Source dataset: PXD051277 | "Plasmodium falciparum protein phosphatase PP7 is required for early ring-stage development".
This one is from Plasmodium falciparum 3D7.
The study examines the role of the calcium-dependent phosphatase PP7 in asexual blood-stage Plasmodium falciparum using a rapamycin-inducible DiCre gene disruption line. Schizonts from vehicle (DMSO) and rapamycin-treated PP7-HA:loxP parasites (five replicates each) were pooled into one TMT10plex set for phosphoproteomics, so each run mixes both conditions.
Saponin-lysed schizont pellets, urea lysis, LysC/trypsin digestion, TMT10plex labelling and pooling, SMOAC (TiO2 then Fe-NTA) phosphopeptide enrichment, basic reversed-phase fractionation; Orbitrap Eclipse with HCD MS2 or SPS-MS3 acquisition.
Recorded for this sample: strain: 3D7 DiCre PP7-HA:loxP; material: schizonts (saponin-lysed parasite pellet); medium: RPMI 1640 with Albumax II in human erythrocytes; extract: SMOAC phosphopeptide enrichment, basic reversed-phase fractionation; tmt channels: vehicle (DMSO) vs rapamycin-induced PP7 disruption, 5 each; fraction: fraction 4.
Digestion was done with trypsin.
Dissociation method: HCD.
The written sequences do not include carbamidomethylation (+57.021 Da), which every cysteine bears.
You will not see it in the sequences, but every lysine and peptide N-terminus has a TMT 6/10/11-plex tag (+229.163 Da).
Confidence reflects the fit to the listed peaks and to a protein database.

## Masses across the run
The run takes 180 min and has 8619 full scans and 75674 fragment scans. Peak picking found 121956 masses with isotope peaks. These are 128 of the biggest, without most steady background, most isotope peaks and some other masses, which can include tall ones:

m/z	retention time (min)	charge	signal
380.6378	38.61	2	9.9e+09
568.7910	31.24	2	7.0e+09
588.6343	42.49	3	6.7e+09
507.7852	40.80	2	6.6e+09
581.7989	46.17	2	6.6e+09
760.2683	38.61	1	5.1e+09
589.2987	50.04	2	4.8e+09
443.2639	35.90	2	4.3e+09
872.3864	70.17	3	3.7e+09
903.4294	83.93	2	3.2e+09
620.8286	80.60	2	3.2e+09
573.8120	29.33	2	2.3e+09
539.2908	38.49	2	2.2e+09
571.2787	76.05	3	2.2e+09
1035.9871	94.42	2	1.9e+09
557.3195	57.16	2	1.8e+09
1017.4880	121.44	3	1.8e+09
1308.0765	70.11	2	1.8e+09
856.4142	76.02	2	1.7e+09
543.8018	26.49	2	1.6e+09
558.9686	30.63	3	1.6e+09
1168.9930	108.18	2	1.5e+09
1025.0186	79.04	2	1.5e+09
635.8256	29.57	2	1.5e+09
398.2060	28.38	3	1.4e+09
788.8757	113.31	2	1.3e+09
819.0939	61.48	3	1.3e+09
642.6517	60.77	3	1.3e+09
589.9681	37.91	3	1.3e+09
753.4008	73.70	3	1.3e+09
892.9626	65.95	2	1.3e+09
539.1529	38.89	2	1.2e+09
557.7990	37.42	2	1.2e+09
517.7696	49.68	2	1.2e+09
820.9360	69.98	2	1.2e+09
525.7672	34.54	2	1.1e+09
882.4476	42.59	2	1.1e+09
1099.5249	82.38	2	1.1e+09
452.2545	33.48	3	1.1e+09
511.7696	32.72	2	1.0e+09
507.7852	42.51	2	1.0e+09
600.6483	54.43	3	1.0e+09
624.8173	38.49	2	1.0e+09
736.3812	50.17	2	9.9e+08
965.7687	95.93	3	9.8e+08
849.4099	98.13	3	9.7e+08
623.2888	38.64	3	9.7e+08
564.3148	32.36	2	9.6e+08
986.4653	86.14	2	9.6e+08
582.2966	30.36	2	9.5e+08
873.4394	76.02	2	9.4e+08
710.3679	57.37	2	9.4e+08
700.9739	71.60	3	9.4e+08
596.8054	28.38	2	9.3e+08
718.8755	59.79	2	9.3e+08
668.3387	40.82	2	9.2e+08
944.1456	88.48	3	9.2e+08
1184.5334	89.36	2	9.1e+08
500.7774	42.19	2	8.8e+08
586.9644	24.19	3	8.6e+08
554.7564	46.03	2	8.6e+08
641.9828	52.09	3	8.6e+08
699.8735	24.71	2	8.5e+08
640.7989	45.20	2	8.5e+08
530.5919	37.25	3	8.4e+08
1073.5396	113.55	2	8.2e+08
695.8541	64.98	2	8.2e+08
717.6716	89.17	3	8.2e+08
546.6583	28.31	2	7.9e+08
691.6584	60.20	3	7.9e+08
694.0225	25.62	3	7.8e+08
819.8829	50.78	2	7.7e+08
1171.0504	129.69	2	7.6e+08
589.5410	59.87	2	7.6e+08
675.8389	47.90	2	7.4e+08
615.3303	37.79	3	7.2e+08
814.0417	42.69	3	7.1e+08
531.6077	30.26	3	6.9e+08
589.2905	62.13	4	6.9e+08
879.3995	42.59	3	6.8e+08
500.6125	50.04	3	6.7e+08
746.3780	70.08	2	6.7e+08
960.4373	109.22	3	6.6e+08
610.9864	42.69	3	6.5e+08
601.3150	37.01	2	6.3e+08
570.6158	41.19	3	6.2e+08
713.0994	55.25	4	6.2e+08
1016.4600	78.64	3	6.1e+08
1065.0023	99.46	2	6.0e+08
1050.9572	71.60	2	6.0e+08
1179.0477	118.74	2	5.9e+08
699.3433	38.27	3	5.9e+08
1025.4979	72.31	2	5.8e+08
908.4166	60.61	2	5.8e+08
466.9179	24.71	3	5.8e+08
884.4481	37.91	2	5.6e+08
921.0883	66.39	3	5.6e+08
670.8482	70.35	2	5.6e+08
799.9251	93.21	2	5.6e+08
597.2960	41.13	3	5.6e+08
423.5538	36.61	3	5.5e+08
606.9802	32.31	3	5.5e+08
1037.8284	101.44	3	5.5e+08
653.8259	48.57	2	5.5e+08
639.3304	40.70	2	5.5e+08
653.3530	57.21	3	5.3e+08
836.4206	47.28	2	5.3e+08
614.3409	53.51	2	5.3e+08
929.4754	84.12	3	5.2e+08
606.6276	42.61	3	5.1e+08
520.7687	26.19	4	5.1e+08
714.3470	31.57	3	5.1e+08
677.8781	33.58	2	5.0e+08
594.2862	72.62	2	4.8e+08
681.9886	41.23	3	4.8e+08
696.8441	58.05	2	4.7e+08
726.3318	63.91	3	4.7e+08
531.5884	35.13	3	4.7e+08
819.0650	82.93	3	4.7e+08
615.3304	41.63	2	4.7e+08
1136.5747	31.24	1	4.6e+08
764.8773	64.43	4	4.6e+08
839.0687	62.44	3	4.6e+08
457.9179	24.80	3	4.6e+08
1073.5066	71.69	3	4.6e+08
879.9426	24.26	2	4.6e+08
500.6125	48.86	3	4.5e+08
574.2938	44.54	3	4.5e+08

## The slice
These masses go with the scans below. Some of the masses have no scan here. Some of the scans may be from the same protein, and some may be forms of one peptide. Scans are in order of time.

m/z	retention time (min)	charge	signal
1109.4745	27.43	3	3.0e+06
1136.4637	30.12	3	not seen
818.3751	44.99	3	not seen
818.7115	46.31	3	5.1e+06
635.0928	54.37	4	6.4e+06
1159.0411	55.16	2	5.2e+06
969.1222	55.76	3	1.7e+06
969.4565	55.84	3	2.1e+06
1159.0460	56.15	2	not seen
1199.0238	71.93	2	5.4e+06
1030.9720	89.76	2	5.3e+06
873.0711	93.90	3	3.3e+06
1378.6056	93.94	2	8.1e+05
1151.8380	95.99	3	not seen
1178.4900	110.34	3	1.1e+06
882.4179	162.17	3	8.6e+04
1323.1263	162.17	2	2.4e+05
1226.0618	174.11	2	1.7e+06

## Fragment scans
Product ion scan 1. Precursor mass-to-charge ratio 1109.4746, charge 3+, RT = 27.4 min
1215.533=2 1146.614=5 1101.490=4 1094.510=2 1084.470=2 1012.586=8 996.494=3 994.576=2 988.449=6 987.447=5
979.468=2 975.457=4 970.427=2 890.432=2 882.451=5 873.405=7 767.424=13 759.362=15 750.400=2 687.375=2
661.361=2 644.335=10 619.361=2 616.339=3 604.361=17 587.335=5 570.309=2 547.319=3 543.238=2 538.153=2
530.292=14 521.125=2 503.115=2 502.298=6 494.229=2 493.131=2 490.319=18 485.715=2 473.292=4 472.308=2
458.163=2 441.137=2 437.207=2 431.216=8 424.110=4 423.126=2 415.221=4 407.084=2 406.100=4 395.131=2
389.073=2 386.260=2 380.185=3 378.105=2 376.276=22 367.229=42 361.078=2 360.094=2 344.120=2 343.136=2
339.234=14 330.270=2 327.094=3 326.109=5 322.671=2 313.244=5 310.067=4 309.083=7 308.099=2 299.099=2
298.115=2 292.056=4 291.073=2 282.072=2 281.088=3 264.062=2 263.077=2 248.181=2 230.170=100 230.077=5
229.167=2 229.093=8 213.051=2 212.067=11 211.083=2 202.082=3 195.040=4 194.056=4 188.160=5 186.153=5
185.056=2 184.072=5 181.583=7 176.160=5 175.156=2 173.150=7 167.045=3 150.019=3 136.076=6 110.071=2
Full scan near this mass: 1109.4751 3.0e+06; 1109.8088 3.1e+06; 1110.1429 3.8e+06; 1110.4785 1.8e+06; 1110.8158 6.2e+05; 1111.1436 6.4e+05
Rank 1: HYNDNNNNNNDDNNSNNNNDYNNK
P(correct): 99%
What each peak is: 376.276 = y1, 490.319 = y2, 604.361 = y3, 767.424 = y4, 882.451 = y5, 996.494 = y6, 367.229 = b1, 530.292 = b2, 644.335 = b3, 322.671 = b3(2+), 759.362 = b4, 380.185 = b4(2+), 873.405 = b5, 437.207 = b5(2+), 987.447 = b6, 494.229 = b6(2+), 1101.490 = b7, 1215.533 = b8, 472.308 = y2-H2O, 473.292 = y2-NH3, 587.335 = y3-NH3, 750.400 = y4-NH3, 979.468 = y6-NH3, 970.427 = b6-NH3, 485.715 = b6-NH3(2+), 1084.470 = b7-NH3, 339.234 = a1, 502.298 = a2, 616.339 = a3, 184.072 = internal NS-H2O, 202.082 = internal NS, 229.093 = internal NN, 230.077 = internal ND, 343.136 = internal NNN, 344.120 = internal NDN, 458.163 = internal NDNN, 110.071 = H immonium, 136.076 = Y immonium, 230.170 = cleaved tag, 988.449 = b6 isotope

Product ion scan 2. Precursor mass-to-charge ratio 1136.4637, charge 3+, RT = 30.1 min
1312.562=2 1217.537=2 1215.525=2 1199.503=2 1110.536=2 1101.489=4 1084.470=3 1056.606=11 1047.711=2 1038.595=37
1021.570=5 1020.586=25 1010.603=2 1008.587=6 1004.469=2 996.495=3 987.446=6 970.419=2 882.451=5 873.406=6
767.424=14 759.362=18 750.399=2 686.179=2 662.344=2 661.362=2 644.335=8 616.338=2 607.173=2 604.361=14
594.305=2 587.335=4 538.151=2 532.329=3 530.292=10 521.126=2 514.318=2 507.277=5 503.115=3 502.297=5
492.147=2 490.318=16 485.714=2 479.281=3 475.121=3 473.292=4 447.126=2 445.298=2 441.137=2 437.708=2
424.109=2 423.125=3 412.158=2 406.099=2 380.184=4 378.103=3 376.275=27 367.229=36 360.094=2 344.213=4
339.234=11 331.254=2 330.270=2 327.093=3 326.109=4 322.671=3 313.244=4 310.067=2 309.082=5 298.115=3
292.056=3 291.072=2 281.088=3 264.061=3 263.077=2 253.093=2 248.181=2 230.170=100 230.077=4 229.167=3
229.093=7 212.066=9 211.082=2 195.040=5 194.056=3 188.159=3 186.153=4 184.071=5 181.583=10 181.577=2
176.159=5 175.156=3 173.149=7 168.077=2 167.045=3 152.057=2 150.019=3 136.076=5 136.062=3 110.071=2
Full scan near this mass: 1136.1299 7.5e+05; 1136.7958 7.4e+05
Rank 1: HYNDNNNNNNDDNNS[+79.9663]NNNNDYNNK with an M+1 precursor
P(correct): 90%
What each peak is: 376.275 = y1, 490.318 = y2, 604.361 = y3, 767.424 = y4, 882.451 = y5, 996.495 = y6, 1110.536 = y7, 367.229 = b1, 530.292 = b2, 644.335 = b3, 322.671 = b3(2+), 759.362 = b4, 380.184 = b4(2+), 873.406 = b5, 987.446 = b6, 1101.489 = b7, 1215.525 = b8, 473.292 = y2-NH3, 587.335 = y3-NH3, 750.399 = y4-NH3, 970.419 = b6-NH3, 485.714 = b6-NH3(2+), 1084.470 = b7-NH3, 339.234 = a1, 502.297 = a2, 616.338 = a3, 110.071 = H immonium, 136.076 = Y immonium, 230.170 = cleaved tag

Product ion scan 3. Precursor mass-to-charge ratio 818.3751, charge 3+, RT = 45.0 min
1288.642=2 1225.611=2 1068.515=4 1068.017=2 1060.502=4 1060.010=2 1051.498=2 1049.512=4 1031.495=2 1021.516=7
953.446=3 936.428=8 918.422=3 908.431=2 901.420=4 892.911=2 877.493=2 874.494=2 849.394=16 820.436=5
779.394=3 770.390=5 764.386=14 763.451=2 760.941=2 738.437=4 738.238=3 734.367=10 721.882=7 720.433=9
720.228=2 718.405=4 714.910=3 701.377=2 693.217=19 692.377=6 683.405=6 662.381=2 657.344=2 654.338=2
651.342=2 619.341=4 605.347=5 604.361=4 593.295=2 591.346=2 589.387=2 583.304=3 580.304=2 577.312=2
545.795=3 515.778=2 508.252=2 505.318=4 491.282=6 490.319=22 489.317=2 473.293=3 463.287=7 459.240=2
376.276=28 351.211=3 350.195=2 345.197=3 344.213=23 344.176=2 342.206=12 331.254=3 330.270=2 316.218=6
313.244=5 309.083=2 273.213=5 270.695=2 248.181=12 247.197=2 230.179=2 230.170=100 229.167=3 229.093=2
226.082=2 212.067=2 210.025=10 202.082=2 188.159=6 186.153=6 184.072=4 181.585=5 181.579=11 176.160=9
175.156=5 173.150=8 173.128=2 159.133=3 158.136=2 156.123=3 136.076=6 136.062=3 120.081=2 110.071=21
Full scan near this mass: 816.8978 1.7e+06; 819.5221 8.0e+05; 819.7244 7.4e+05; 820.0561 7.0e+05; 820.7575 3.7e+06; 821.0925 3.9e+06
Rank 1: NFQDDSIM[+15.9949]S[+79.9663]NRQSDNK
P(correct): 99%
What each peak is: 376.276 = y1, 490.319 = y2, 605.347 = y3, 692.377 = y4, 820.436 = y5, 545.795 = y7(2+), 344.213 = b1, 491.282 = b2, 619.341 = b3, 734.367 = b4, 849.394 = b5, 936.428 = b6, 1049.512 = b7, 473.293 = y2-NH3, 580.304 = y8-H3PO4(2+), 918.422 = b6-H2O, 1031.495 = b7-H2O, 316.218 = a1, 463.287 = a2, 591.346 = a3, 908.431 = a6, 1021.516 = a7, 120.081 = F immonium, 230.170 = cleaved tag

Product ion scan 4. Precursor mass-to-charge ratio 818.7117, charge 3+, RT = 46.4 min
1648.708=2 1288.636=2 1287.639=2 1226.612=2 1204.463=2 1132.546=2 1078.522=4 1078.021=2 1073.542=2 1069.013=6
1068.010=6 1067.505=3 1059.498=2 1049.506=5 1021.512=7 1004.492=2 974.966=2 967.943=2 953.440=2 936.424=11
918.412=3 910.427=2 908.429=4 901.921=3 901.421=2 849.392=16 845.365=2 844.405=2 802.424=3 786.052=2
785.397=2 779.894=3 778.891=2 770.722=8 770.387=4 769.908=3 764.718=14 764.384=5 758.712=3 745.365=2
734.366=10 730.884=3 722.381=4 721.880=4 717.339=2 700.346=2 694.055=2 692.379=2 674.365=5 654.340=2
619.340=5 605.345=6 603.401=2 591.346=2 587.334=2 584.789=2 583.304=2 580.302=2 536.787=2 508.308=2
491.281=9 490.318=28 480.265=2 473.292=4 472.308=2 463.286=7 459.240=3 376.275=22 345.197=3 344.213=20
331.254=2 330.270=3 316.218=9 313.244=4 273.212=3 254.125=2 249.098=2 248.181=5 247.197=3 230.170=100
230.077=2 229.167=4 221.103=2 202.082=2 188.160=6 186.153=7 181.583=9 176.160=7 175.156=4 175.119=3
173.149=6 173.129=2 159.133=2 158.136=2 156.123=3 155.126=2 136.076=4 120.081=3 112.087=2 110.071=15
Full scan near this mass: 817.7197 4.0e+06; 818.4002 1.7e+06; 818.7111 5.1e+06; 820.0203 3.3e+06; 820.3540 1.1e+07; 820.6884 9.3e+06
Rank 1: NFQDDSIM[+15.9949]SNRQS[+79.9663]DNK with an M+1 precursor
P(correct): 65%
Alternative assignments: NFQDDSIM[+15.9949]S[+79.9663]NRQSDNK with an M+1 precursor (35%)
What each peak is under the best match: 376.275 = y1, 490.318 = y2, 605.345 = y3, 344.213 = b1, 491.281 = b2, 619.340 = b3, 734.366 = b4, 849.392 = b5, 936.424 = b6, 1049.506 = b7, 472.308 = y2-H2O, 473.292 = y2-NH3, 587.334 = y3-H2O, 674.365 = y4-H3PO4, 802.424 = y5-H3PO4, 536.787 = y7-H3PO4(2+), 580.302 = y8-H3PO4(2+), 717.339 = b4-NH3, 918.412 = b6-H2O, 1132.546 = b8-CH4SO, 316.218 = a1, 463.286 = a2, 591.346 = a3, 908.429 = a6, 1021.512 = a7, 112.087 = R-NH3 immonium, 120.081 = F immonium, 230.170 = cleaved tag

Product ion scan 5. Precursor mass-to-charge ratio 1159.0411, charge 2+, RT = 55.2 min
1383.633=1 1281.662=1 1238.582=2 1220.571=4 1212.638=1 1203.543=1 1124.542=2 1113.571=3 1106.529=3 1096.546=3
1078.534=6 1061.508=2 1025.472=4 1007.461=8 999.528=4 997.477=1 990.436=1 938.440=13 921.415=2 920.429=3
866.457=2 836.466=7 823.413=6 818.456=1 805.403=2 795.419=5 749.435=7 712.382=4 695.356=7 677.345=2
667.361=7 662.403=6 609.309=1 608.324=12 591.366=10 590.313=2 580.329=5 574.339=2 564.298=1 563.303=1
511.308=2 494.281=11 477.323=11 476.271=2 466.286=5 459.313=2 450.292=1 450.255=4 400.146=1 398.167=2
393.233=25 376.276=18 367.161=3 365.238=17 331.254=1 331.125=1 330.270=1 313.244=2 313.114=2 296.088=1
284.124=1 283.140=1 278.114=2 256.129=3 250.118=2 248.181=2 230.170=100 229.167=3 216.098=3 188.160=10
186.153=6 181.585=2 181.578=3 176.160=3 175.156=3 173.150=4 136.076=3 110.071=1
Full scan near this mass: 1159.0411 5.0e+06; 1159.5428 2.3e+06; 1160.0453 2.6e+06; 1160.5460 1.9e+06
Rank 1: YTNSQDS[+79.9663]VNYSSANTK
P(correct): 99%
What each peak is: 376.276 = y1, 477.323 = y2, 591.366 = y3, 662.403 = y4, 749.435 = y5, 836.466 = y6, 999.528 = y7, 1113.571 = y8, 1212.638 = y9, 393.233 = b1, 494.281 = b2, 608.324 = b3, 695.356 = b4, 823.413 = b5, 938.440 = b6, 459.313 = y2-H2O, 574.339 = y3-NH3, 818.456 = y6-H2O, 1096.546 = y8-NH3, 1281.662 = y10-H3PO4, 476.271 = b2-H2O, 590.313 = b3-H2O, 677.345 = b4-H2O, 805.403 = b5-H2O, 920.429 = b6-H2O, 921.415 = b6-NH3, 1007.461 = b7-H3PO4, 1106.529 = b8-H3PO4, 1220.571 = b9-H3PO4, 1383.633 = b10-H3PO4, 365.238 = a1, 466.286 = a2, 580.329 = a3, 667.361 = a4, 795.419 = a5, 216.098 = internal TN, 250.118 = internal NY-CO, 278.114 = internal NY, 313.114 = internal SQD-H2O, 331.125 = internal SQD, 136.076 = Y immonium, 230.170 = cleaved tag

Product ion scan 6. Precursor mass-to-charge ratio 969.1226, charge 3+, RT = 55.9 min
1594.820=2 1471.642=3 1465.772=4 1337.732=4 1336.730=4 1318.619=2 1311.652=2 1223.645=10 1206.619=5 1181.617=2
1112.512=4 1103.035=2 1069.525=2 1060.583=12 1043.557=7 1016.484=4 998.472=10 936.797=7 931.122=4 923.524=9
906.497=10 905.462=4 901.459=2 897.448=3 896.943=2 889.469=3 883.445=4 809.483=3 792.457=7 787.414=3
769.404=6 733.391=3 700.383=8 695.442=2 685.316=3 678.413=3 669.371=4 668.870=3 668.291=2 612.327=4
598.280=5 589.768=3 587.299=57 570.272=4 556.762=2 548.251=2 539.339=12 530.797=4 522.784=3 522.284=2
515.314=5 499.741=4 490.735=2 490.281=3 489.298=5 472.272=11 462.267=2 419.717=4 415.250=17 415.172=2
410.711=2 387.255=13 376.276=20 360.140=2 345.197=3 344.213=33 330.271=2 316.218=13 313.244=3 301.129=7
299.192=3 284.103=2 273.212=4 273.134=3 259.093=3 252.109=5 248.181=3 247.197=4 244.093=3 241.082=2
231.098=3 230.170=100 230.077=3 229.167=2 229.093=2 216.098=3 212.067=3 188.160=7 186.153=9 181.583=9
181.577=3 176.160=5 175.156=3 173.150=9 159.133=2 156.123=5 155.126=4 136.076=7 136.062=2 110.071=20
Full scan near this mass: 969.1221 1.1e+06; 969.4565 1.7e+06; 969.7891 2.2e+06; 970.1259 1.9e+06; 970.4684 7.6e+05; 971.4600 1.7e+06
Rank 1: NAGDLS[+79.9663]NDNTEEIYHNNRYK
P(correct): 85%
Alternative assignments: NAGDLSNDNT[+79.9663]EEIYHNNRYK (10%)
What each peak is under the best match: 376.276 = y1, 539.339 = y2, 695.442 = y3, 809.483 = y4, 923.524 = y5, 462.267 = y5(2+), 1060.583 = y6, 530.797 = y6(2+), 1223.645 = y7, 612.327 = y7(2+), 1336.730 = y8, 668.870 = y8(2+), 1465.772 = y9, 733.391 = y9(2+), 1594.820 = y10, 905.462 = y12(2+), 344.213 = b1, 415.250 = b2, 472.272 = b3, 587.299 = b4, 700.383 = b5, 678.413 = y3-NH3, 792.457 = y4-NH3, 906.497 = y5-NH3, 1043.557 = y6-NH3, 522.284 = y6-NH3(2+), 1206.619 = y7-NH3, 896.943 = y12-NH3(2+), 570.272 = b4-NH3, 769.404 = b6-H3PO4, 883.445 = b7-H3PO4, 998.472 = b8-H3PO4, 1112.512 = b9-H3PO4, 1471.642 = b12-H3PO4, 316.218 = a1, 387.255 = a2, 216.098 = internal NT, 229.093 = internal NN, 230.077 = internal ND, 231.098 = internal TE, 241.082 = internal EE-H2O, 244.093 = internal AGD, 252.109 = internal HN, 259.093 = internal EE, 273.134 = internal YH-CO, 301.129 = internal YH, 360.140 = internal TEE, 415.172 = internal YHN, 110.071 = H immonium, 136.076 = Y immonium, 230.170 = cleaved tag, 669.371 = y8(2+) isotope, 897.448 = y12-NH3(2+) isotope, 1337.732 = y8 isotope

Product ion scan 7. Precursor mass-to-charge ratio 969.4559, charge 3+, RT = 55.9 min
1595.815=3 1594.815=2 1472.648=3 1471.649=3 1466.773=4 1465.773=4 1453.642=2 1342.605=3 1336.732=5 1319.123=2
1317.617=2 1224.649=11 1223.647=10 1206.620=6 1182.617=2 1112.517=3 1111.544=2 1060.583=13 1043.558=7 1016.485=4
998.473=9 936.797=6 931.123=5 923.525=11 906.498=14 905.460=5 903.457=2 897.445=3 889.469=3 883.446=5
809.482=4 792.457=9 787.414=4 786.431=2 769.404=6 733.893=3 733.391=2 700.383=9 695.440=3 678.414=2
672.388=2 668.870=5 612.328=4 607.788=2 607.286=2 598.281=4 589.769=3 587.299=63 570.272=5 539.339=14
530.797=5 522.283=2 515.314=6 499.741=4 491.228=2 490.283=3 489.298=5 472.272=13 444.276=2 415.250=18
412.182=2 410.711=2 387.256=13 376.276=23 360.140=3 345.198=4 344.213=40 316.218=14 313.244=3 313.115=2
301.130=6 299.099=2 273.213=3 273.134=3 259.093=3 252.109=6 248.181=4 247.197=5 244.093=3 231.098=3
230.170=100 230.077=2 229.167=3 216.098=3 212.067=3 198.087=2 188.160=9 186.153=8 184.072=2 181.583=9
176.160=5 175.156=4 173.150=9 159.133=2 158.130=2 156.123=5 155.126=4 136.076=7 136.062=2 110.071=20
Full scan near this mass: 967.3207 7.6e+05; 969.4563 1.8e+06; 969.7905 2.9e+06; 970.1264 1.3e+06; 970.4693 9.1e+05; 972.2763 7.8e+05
Rank 1: NAGDLS[+79.9663]NDNTEEIYHNNRYK with an M+1 precursor
P(correct): 95%
What each peak is: 376.276 = y1, 539.339 = y2, 695.440 = y3, 809.482 = y4, 923.525 = y5, 1060.583 = y6, 530.797 = y6(2+), 1223.647 = y7, 612.328 = y7(2+), 1336.732 = y8, 668.870 = y8(2+), 1465.773 = y9, 733.391 = y9(2+), 1594.815 = y10, 905.460 = y12(2+), 344.213 = b1, 415.250 = b2, 472.272 = b3, 587.299 = b4, 700.383 = b5, 678.414 = y3-NH3, 792.457 = y4-NH3, 906.498 = y5-NH3, 1043.558 = y6-NH3, 522.283 = y6-NH3(2+), 1206.620 = y7-NH3, 570.272 = b4-NH3, 769.404 = b6-H3PO4, 883.446 = b7-H3PO4, 998.473 = b8-H3PO4, 1112.517 = b9-H3PO4, 1342.605 = b11-H3PO4, 1471.649 = b12-H3PO4, 316.218 = a1, 387.256 = a2, 444.276 = a3, 672.388 = a5, 198.087 = internal NT-H2O, 216.098 = internal NT, 230.077 = internal ND, 231.098 = internal TE, 244.093 = internal AGD, 252.109 = internal HN, 259.093 = internal EE, 273.134 = internal YH-CO, 301.130 = internal YH, 360.140 = internal TEE, 110.071 = H immonium, 136.076 = Y immonium, 230.170 = cleaved tag, 733.893 = y9(2+) isotope, 1224.649 = y7 isotope, 1466.773 = y9 isotope, 1472.648 = b12-H3PO4 isotope, 1595.815 = y10 isotope

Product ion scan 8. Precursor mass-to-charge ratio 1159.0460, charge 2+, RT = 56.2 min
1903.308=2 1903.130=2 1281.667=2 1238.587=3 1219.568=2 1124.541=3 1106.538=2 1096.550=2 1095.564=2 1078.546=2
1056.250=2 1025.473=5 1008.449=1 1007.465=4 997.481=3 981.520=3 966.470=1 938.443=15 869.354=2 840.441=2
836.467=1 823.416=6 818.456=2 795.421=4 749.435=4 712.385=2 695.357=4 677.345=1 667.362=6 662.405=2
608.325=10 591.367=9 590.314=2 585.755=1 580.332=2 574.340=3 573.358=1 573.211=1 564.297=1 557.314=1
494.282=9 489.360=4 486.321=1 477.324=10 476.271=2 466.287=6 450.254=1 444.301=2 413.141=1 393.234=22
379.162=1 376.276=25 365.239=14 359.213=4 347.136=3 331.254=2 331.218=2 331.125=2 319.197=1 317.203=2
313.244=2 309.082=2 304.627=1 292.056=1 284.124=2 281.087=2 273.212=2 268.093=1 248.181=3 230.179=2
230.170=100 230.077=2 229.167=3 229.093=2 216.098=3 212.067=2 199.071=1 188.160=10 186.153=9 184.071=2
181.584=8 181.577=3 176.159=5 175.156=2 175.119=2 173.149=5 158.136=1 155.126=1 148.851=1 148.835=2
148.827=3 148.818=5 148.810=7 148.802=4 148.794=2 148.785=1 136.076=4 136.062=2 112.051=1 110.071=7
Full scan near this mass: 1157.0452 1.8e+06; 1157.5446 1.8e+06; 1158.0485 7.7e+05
The same precursor as scan 5. A modification may sit on another residue here, which would move the fragments between the two sites. The peaks in common include that scan's b4, b5, b6, y1, y2, y3, y4 and y5.
Rank 1: YTNSQDSVNYS[+79.9663]SANTK
P(correct): 95%
What each peak is: 376.276 = y1, 477.324 = y2, 591.367 = y3, 662.405 = y4, 749.435 = y5, 393.234 = b1, 494.282 = b2, 608.325 = b3, 695.357 = b4, 823.416 = b5, 938.443 = b6, 1025.473 = b7, 1124.541 = b8, 1238.587 = b9, 573.358 = y3-H2O, 574.340 = y3-NH3, 818.456 = y6-H3PO4, 981.520 = y7-H3PO4, 1095.564 = y8-H3PO4, 1281.667 = y10-H3PO4, 476.271 = b2-H2O, 590.314 = b3-H2O, 677.345 = b4-H2O, 1007.465 = b7-H2O, 1008.449 = b7-NH3, 1106.538 = b8-H2O, 365.239 = a1, 466.287 = a2, 580.332 = a3, 667.362 = a4, 795.421 = a5, 997.481 = a7, 1096.550 = a8, 331.125 = internal SQD, 136.076 = Y immonium, 230.170 = cleaved tag

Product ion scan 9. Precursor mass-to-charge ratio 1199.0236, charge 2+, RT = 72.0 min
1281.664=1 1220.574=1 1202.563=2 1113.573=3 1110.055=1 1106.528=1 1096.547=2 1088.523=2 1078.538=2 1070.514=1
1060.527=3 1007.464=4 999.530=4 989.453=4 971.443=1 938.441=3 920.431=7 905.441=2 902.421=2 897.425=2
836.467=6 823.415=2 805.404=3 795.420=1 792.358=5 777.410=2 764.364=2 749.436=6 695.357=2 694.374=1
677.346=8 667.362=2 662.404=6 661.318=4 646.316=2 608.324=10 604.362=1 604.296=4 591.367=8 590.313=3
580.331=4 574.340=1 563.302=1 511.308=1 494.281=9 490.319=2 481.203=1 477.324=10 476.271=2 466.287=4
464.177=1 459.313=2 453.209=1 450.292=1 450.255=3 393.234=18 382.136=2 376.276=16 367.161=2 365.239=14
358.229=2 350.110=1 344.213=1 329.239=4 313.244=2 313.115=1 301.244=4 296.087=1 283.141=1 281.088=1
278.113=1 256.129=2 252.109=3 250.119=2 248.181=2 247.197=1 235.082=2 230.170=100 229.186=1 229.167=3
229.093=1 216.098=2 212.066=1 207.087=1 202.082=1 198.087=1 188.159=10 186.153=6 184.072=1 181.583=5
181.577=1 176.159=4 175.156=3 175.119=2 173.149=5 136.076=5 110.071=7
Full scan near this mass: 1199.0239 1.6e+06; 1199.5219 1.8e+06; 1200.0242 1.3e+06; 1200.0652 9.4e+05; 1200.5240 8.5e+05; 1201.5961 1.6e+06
Relative to scan 8, this peptide measures about 79.96 Da heavier. Shared peaks include scan 8's b4, b5, b6, y1, y2, y3, y4 and y5.
Rank 1: YTNSQDS[+79.9663]VNY[+79.9663]SSANTK
P(correct): 80%
Alternative assignments: YTNS[+79.9663]QDS[+79.9663]VNYSSANTK (15%)
What each peak is under the best match: 376.276 = y1, 477.324 = y2, 591.367 = y3, 662.404 = y4, 749.436 = y5, 836.467 = y6, 393.234 = b1, 494.281 = b2, 608.324 = b3, 695.357 = b4, 823.415 = b5, 938.441 = b6, 459.313 = y2-H2O, 574.340 = y3-NH3, 476.271 = b2-H2O, 590.313 = b3-H2O, 677.346 = b4-H2O, 805.404 = b5-H2O, 920.431 = b6-H2O, 1007.464 = b7-H3PO4, 1106.528 = b8-H3PO4, 1220.574 = b9-H3PO4, 365.239 = a1, 466.287 = a2, 580.331 = a3, 667.362 = a4, 795.420 = a5, 136.076 = Y immonium, 230.170 = cleaved tag

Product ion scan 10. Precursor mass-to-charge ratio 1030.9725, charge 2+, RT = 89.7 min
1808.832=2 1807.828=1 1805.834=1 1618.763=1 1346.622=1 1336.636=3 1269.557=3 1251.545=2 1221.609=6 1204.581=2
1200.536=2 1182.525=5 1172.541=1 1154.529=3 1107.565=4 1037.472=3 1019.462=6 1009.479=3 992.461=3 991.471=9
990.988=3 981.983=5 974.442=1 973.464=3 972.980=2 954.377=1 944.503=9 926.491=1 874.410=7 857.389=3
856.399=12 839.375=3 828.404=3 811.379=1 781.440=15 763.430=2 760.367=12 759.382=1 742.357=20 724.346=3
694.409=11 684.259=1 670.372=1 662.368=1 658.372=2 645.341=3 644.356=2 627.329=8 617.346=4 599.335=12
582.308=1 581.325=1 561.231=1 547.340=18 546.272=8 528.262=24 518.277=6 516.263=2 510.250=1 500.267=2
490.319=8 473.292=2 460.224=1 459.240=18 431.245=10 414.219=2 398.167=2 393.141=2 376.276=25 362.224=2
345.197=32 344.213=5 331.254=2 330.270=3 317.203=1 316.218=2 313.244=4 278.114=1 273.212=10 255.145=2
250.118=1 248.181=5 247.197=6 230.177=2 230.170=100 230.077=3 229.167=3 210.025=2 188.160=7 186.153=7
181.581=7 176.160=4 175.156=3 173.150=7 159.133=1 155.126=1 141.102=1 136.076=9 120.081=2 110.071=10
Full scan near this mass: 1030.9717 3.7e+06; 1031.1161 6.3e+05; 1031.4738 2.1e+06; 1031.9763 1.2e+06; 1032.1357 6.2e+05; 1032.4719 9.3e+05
Rank 1: DNS[+79.9663]VDNYYSFGNK
P(correct): 99%
What each peak is: 376.276 = y1, 490.319 = y2, 547.340 = y3, 694.409 = y4, 781.440 = y5, 944.503 = y6, 1107.565 = y7, 1221.609 = y8, 1336.636 = y9, 345.197 = b1, 459.240 = b2, 954.377 = b6, 473.292 = y2-NH3, 763.430 = y5-H2O, 926.491 = y6-H2O, 1204.581 = y8-NH3, 1618.763 = y12-H3PO4, 528.262 = b3-H3PO4, 627.329 = b4-H3PO4, 742.357 = b5-H3PO4, 856.399 = b6-H3PO4, 1019.462 = b7-H3PO4, 1182.525 = b8-H3PO4, 1269.557 = b9-H3PO4, 317.203 = a1, 431.245 = a2, 981.983 = prec-H3PO4(2+), 230.077 = internal DN, 250.118 = internal NY-CO, 278.114 = internal NY, 393.141 = internal DNY, 561.231 = internal YYSF, 120.081 = F immonium, 136.076 = Y immonium, 230.170 = cleaved tag

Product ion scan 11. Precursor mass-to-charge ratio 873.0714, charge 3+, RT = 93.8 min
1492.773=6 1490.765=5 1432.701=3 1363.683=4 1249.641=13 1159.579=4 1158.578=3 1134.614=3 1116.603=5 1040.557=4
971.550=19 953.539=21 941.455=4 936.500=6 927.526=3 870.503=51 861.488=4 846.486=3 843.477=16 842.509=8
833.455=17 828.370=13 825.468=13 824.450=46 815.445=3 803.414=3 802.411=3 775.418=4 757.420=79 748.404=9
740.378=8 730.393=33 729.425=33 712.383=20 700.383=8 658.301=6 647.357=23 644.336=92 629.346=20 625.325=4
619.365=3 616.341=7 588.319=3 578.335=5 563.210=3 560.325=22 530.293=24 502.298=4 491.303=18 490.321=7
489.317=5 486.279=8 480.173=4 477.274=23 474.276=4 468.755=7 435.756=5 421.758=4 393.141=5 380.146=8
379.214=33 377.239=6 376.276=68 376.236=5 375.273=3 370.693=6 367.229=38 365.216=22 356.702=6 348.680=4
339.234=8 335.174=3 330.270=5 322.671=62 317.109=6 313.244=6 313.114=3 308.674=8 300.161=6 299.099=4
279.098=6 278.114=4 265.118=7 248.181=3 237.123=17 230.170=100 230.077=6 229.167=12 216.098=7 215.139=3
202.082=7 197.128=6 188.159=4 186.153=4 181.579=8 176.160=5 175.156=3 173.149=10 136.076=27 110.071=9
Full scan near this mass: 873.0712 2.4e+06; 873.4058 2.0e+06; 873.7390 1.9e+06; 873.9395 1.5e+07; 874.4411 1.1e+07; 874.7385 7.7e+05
Rank 1: HYNIITYDNS[+79.9663]QITSS[+79.9663]DK
P(correct): 75%
Alternative assignments: HYNIITYDNS[+79.9663]QITS[+79.9663]SDK (15%); HYNIITYDNSQIT[+79.9663]SS[+79.9663]DK (5%)
What each peak is under the best match: 376.276 = y1, 491.303 = y2, 658.301 = y3, 367.229 = b1, 530.293 = b2, 644.336 = b3, 322.671 = b3(2+), 757.420 = b4, 379.214 = b4(2+), 870.503 = b5, 435.756 = b5(2+), 971.550 = b6, 486.279 = b6(2+), 1134.614 = b7, 1249.641 = b8, 625.325 = b8(2+), 1363.683 = b9, 474.276 = y2-NH3, 560.325 = y3-H3PO4, 647.357 = y4-H3PO4, 748.404 = y5-H3PO4, 828.370 = y5-H2O, 861.488 = y6-H3PO4, 941.455 = y6-H2O, 953.539 = b6-H2O, 477.274 = b6-H2O(2+), 1116.603 = b7-H2O, 1432.701 = b10-H3PO4, 339.234 = a1, 502.298 = a2, 616.341 = a3, 729.425 = a4, 842.509 = a5, 197.128 = internal IT-H2O, 202.082 = internal DN-CO, 215.139 = internal IT, 230.077 = internal DN, 237.123 = internal TY-CO, 265.118 = internal TY, 278.114 = internal YN, 279.098 = internal YD, 380.146 = internal TYD, 393.141 = internal YDN, 110.071 = H immonium, 136.076 = Y immonium, 230.170 = cleaved tag

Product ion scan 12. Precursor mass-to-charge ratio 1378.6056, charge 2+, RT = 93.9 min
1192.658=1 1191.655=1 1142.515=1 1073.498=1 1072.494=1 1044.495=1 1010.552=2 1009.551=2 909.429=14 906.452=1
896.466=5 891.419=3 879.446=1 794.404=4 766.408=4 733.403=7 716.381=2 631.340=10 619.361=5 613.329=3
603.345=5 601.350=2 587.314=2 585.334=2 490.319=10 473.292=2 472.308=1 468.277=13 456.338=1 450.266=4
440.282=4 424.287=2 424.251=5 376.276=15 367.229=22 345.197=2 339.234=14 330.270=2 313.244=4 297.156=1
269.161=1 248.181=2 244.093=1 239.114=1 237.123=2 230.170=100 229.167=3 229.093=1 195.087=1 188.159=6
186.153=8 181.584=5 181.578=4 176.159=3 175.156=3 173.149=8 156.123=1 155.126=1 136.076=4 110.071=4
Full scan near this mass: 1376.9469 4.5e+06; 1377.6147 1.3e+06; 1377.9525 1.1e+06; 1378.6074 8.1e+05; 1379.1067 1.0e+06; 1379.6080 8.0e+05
Rank 1: HTYYDYS[+79.9663]NNS[+79.9663]LLYNENK
P(correct): 95%
What each peak is: 376.276 = y1, 490.319 = y2, 619.361 = y3, 733.403 = y4, 896.466 = y5, 1009.551 = y6, 367.229 = b1, 468.277 = b2, 631.340 = b3, 794.404 = b4, 909.429 = b5, 1072.494 = b6, 472.308 = y2-H2O, 473.292 = y2-NH3, 601.350 = y3-H2O, 716.381 = y4-NH3, 879.446 = y5-NH3, 1191.655 = y8-H3PO4, 450.266 = b2-H2O, 613.329 = b3-H2O, 891.419 = b5-H2O, 339.234 = a1, 440.282 = a2, 603.345 = a3, 766.408 = a4, 1044.495 = a6, 229.093 = internal NN, 244.093 = internal NE, 110.071 = H immonium, 136.076 = Y immonium, 230.170 = cleaved tag, 1010.552 = y6 isotope, 1192.658 = y8-H3PO4 isotope

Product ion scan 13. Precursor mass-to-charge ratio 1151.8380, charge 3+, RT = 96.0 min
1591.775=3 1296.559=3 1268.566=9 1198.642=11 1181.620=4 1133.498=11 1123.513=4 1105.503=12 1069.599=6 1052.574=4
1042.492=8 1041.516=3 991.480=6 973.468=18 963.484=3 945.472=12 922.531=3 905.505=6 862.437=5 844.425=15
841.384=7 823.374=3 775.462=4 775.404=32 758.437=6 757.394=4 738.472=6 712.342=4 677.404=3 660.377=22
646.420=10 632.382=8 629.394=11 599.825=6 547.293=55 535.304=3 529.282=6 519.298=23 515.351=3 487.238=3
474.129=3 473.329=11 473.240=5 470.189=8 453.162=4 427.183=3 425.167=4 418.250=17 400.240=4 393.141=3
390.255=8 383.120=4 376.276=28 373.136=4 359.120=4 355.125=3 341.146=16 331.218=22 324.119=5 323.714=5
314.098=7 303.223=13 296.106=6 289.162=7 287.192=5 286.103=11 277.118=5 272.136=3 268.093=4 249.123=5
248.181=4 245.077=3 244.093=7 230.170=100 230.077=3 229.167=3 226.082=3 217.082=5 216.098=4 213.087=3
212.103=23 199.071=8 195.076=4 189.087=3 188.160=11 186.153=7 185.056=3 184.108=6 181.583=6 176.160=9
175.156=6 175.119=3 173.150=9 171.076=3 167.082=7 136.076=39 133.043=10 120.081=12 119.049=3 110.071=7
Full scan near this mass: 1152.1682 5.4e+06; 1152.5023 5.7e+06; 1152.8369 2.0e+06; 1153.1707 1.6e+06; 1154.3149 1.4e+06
Rank 1: TSELDSECYPNEEY[+79.9663]NDEFFENRK
P(correct): 70%
Alternative assignments: TSELDSECY[+79.9663]PNEEYNDEFFENRK (15%); TSELDS[+79.9663]ECYPNEEYNDEFFENRK (10%)
What each peak is under the best match: 376.276 = y1, 646.420 = y3, 323.714 = y3(2+), 775.462 = y4, 922.531 = y5, 1069.599 = y6, 535.304 = y6(2+), 1198.642 = y7, 599.825 = y7(2+), 331.218 = b1, 418.250 = b2, 547.293 = b3, 660.377 = b4, 775.404 = b5, 862.437 = b6, 991.480 = b7, 515.351 = y2-NH3, 629.394 = y3-NH3, 758.437 = y4-NH3, 905.505 = y5-NH3, 1052.574 = y6-NH3, 1181.620 = y7-NH3, 400.240 = b2-H2O, 529.282 = b3-H2O, 757.394 = b5-H2O, 844.425 = b6-H2O, 973.468 = b7-H2O, 1133.498 = b8-H2O, 1296.559 = b9-H2O, 303.223 = a1, 390.255 = a2, 519.298 = a3, 632.382 = a4, 963.484 = a7, 184.108 = internal PN-CO, 189.087 = internal SE-CO, 199.071 = internal SE-H2O, 212.103 = internal PN, 216.098 = internal NE-CO, 217.082 = internal SE, 226.082 = internal NE-H2O, 230.077 = internal ND, 244.093 = internal NE, 245.077 = internal DE, 249.123 = internal EF-CO, 277.118 = internal EF, 341.146 = internal PNE, 355.125 = internal NEE-H2O, 359.120 = internal NDE, 373.136 = internal NEE, 470.189 = internal PNEE, 120.081 = F immonium, 133.043 = C(cam) immonium, 136.076 = Y immonium, 230.170 = cleaved tag

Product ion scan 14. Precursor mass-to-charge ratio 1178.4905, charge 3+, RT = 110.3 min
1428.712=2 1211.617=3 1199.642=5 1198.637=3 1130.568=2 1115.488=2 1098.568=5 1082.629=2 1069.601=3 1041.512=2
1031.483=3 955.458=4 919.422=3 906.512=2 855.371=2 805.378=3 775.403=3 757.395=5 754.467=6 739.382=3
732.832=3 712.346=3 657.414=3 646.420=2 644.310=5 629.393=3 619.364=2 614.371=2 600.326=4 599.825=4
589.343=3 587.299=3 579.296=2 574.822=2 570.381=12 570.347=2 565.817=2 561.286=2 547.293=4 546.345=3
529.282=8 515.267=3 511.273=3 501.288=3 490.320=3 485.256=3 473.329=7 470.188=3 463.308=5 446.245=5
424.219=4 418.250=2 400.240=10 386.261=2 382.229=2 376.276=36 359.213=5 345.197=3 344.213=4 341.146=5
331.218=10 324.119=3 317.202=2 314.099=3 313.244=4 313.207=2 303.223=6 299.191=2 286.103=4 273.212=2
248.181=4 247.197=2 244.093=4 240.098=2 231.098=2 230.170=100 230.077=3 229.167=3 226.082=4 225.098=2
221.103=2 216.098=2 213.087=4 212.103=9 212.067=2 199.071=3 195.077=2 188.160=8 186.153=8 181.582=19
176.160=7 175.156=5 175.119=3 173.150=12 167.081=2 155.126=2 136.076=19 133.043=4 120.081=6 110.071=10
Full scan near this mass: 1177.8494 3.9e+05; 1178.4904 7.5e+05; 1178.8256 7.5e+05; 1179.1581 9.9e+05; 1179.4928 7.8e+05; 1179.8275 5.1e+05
Rank 1: TSELDS[+79.9663]ECYPNEEY[+79.9663]NDEFFENRK
P(correct): 35%
Alternative assignments: TSELDS[+79.9663]ECY[+79.9663]PNEEYNDEFFENRK (30%); TSELDSECY[+79.9663]PNEEY[+79.9663]NDEFFENRK (10%); TS[+79.9663]ELDS[+79.9663]ECYPNEEYNDEFFENRK (5%); another sequence or form (20%)
What each peak is under the best match: 376.276 = y1, 646.420 = y3, 1069.601 = y6, 1198.637 = y7, 599.825 = y7(2+), 331.218 = b1, 418.250 = b2, 547.293 = b3, 775.403 = b5, 629.393 = y3-NH3, 400.240 = b2-H2O, 529.282 = b3-H2O, 757.395 = b5-H2O, 303.223 = a1, 341.146 = internal PNE, 470.188 = internal PNEE, 120.081 = F immonium, 133.043 = C(cam) immonium, 136.076 = Y immonium, 230.170 = cleaved tag, 600.326 = y7(2+) isotope

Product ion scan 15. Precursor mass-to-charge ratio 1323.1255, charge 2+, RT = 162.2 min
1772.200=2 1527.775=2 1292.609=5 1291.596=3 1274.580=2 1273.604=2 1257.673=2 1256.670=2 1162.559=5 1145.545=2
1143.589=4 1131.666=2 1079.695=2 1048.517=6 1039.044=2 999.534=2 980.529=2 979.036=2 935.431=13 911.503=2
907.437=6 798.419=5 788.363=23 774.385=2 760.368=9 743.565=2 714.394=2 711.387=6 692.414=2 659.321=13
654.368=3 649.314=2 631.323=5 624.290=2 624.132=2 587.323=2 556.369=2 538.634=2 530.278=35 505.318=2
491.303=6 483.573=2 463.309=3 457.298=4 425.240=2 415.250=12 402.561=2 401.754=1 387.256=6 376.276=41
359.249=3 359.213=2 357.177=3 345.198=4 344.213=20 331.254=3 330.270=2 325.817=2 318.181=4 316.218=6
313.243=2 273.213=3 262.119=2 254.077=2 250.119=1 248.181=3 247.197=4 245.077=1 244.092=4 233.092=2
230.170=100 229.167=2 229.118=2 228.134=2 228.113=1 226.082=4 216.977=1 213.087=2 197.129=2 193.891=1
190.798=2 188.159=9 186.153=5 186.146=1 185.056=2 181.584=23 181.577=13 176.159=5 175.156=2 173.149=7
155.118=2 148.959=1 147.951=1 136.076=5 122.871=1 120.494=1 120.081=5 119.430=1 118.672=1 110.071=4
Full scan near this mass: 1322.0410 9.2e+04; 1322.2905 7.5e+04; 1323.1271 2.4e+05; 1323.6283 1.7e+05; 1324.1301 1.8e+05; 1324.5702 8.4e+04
Rank 1: NADEEFLNELYS[+79.9663]LSGYDK
P(correct): 99%
What each peak is: 376.276 = y1, 491.303 = y2, 654.368 = y3, 711.387 = y4, 798.419 = y5, 911.503 = y6, 344.213 = b1, 415.250 = b2, 530.278 = b3, 659.321 = b4, 788.363 = b5, 935.431 = b6, 1048.517 = b7, 1162.559 = b8, 1291.596 = b9, 359.249 = y1-NH3, 980.529 = y7-H3PO4, 1143.589 = y8-H3PO4, 1256.670 = y9-H3PO4, 1274.580 = b9-NH3, 316.218 = a1, 387.256 = a2, 631.323 = a4, 760.368 = a5, 907.437 = a6, 226.082 = internal NE-H2O, 228.134 = internal LN, 244.092 = internal NE, 245.077 = internal DE, 357.177 = internal LNE, 120.081 = F immonium, 136.076 = Y immonium, 230.170 = cleaved tag, 1257.673 = y9-H3PO4 isotope

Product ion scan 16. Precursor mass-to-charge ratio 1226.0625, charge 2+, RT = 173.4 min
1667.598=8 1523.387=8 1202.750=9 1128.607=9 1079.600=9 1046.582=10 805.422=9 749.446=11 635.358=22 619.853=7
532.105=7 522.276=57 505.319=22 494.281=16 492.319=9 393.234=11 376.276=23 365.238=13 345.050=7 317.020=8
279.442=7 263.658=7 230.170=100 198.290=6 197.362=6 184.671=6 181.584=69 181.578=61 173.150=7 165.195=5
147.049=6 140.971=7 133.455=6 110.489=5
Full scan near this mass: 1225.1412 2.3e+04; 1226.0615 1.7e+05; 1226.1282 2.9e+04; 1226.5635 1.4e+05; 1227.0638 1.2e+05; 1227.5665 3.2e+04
Rank 1: YELIS[+79.9663]LDT[+79.9663]LLS[+79.9663]NDEK
P(correct): 60%
Alternative assignments: another sequence or form (40%)
What each peak is: 376.276 = y1, 505.319 = y2, 393.234 = b1, 522.276 = b2, 635.358 = b3, 365.238 = a1, 494.281 = a2, 230.170 = cleaved tag

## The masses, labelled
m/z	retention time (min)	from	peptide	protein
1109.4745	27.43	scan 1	HYNDNNNNNNDDNNSNNNNDYNNK	PFF1365c
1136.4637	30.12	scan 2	HYNDNNNNNNDDNNS[+79.9663]NNNNDYNNK with an M+1 precursor	PFF1365c
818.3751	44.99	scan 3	NFQDDSIM[+15.9949]S[+79.9663]NRQSDNK	PFF1365c
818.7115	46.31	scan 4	NFQDDSIM[+15.9949]SNRQS[+79.9663]DNK with an M+1 precursor (site uncertain)	PFF1365c
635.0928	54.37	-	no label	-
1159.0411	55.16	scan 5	YTNSQDS[+79.9663]VNYSSANTK	PFF1365c
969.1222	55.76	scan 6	NAGDLS[+79.9663]NDNTEEIYHNNRYK (site uncertain)	PFF1365c
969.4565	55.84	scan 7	NAGDLS[+79.9663]NDNTEEIYHNNRYK with an M+1 precursor	PFF1365c
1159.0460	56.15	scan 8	YTNSQDSVNYS[+79.9663]SANTK	PFF1365c
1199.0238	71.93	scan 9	YTNSQDS[+79.9663]VNY[+79.9663]SSANTK (site uncertain)	PFF1365c
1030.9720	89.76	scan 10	DNS[+79.9663]VDNYYSFGNK	PFF1365c
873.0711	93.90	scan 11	HYNIITYDNS[+79.9663]QITSS[+79.9663]DK (site uncertain)	PFF1365c
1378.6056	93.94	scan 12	HTYYDYS[+79.9663]NNS[+79.9663]LLYNENK	PFF1365c
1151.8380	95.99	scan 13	TSELDSECYPNEEY[+79.9663]NDEFFENRK (site uncertain)	PFF1365c
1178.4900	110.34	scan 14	TSELDS[+79.9663]ECYPNEEY[+79.9663]NDEFFENRK (only a guess)	PFF1365c, if the peptide is right
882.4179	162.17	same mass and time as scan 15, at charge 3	NADEEFLNELYS[+79.9663]LSGYDK	PFF1365c
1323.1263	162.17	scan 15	NADEEFLNELYS[+79.9663]LSGYDK	PFF1365c
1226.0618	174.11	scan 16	YELIS[+79.9663]LDT[+79.9663]LLS[+79.9663]NDEK (uncertain)	PFF1365c, if the peptide is right

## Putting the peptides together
- Scans 1, 2, 3, 4, 5, 6, 7, 8, 9, 10, 11, 12, 13 and 15: 9 peptides of Putative E3 ubiquitin-protein ligase protein PFF1365c (PFF1365c, C6KTB7). These scans cover residues 3972-3995, 4431-4448, 4624-4653, 4668-4684, 4698-4713, 4862-4884, 4997-5016 and 5392-5407 of its 10287 residues. Scans 14 and 16 may belong here too.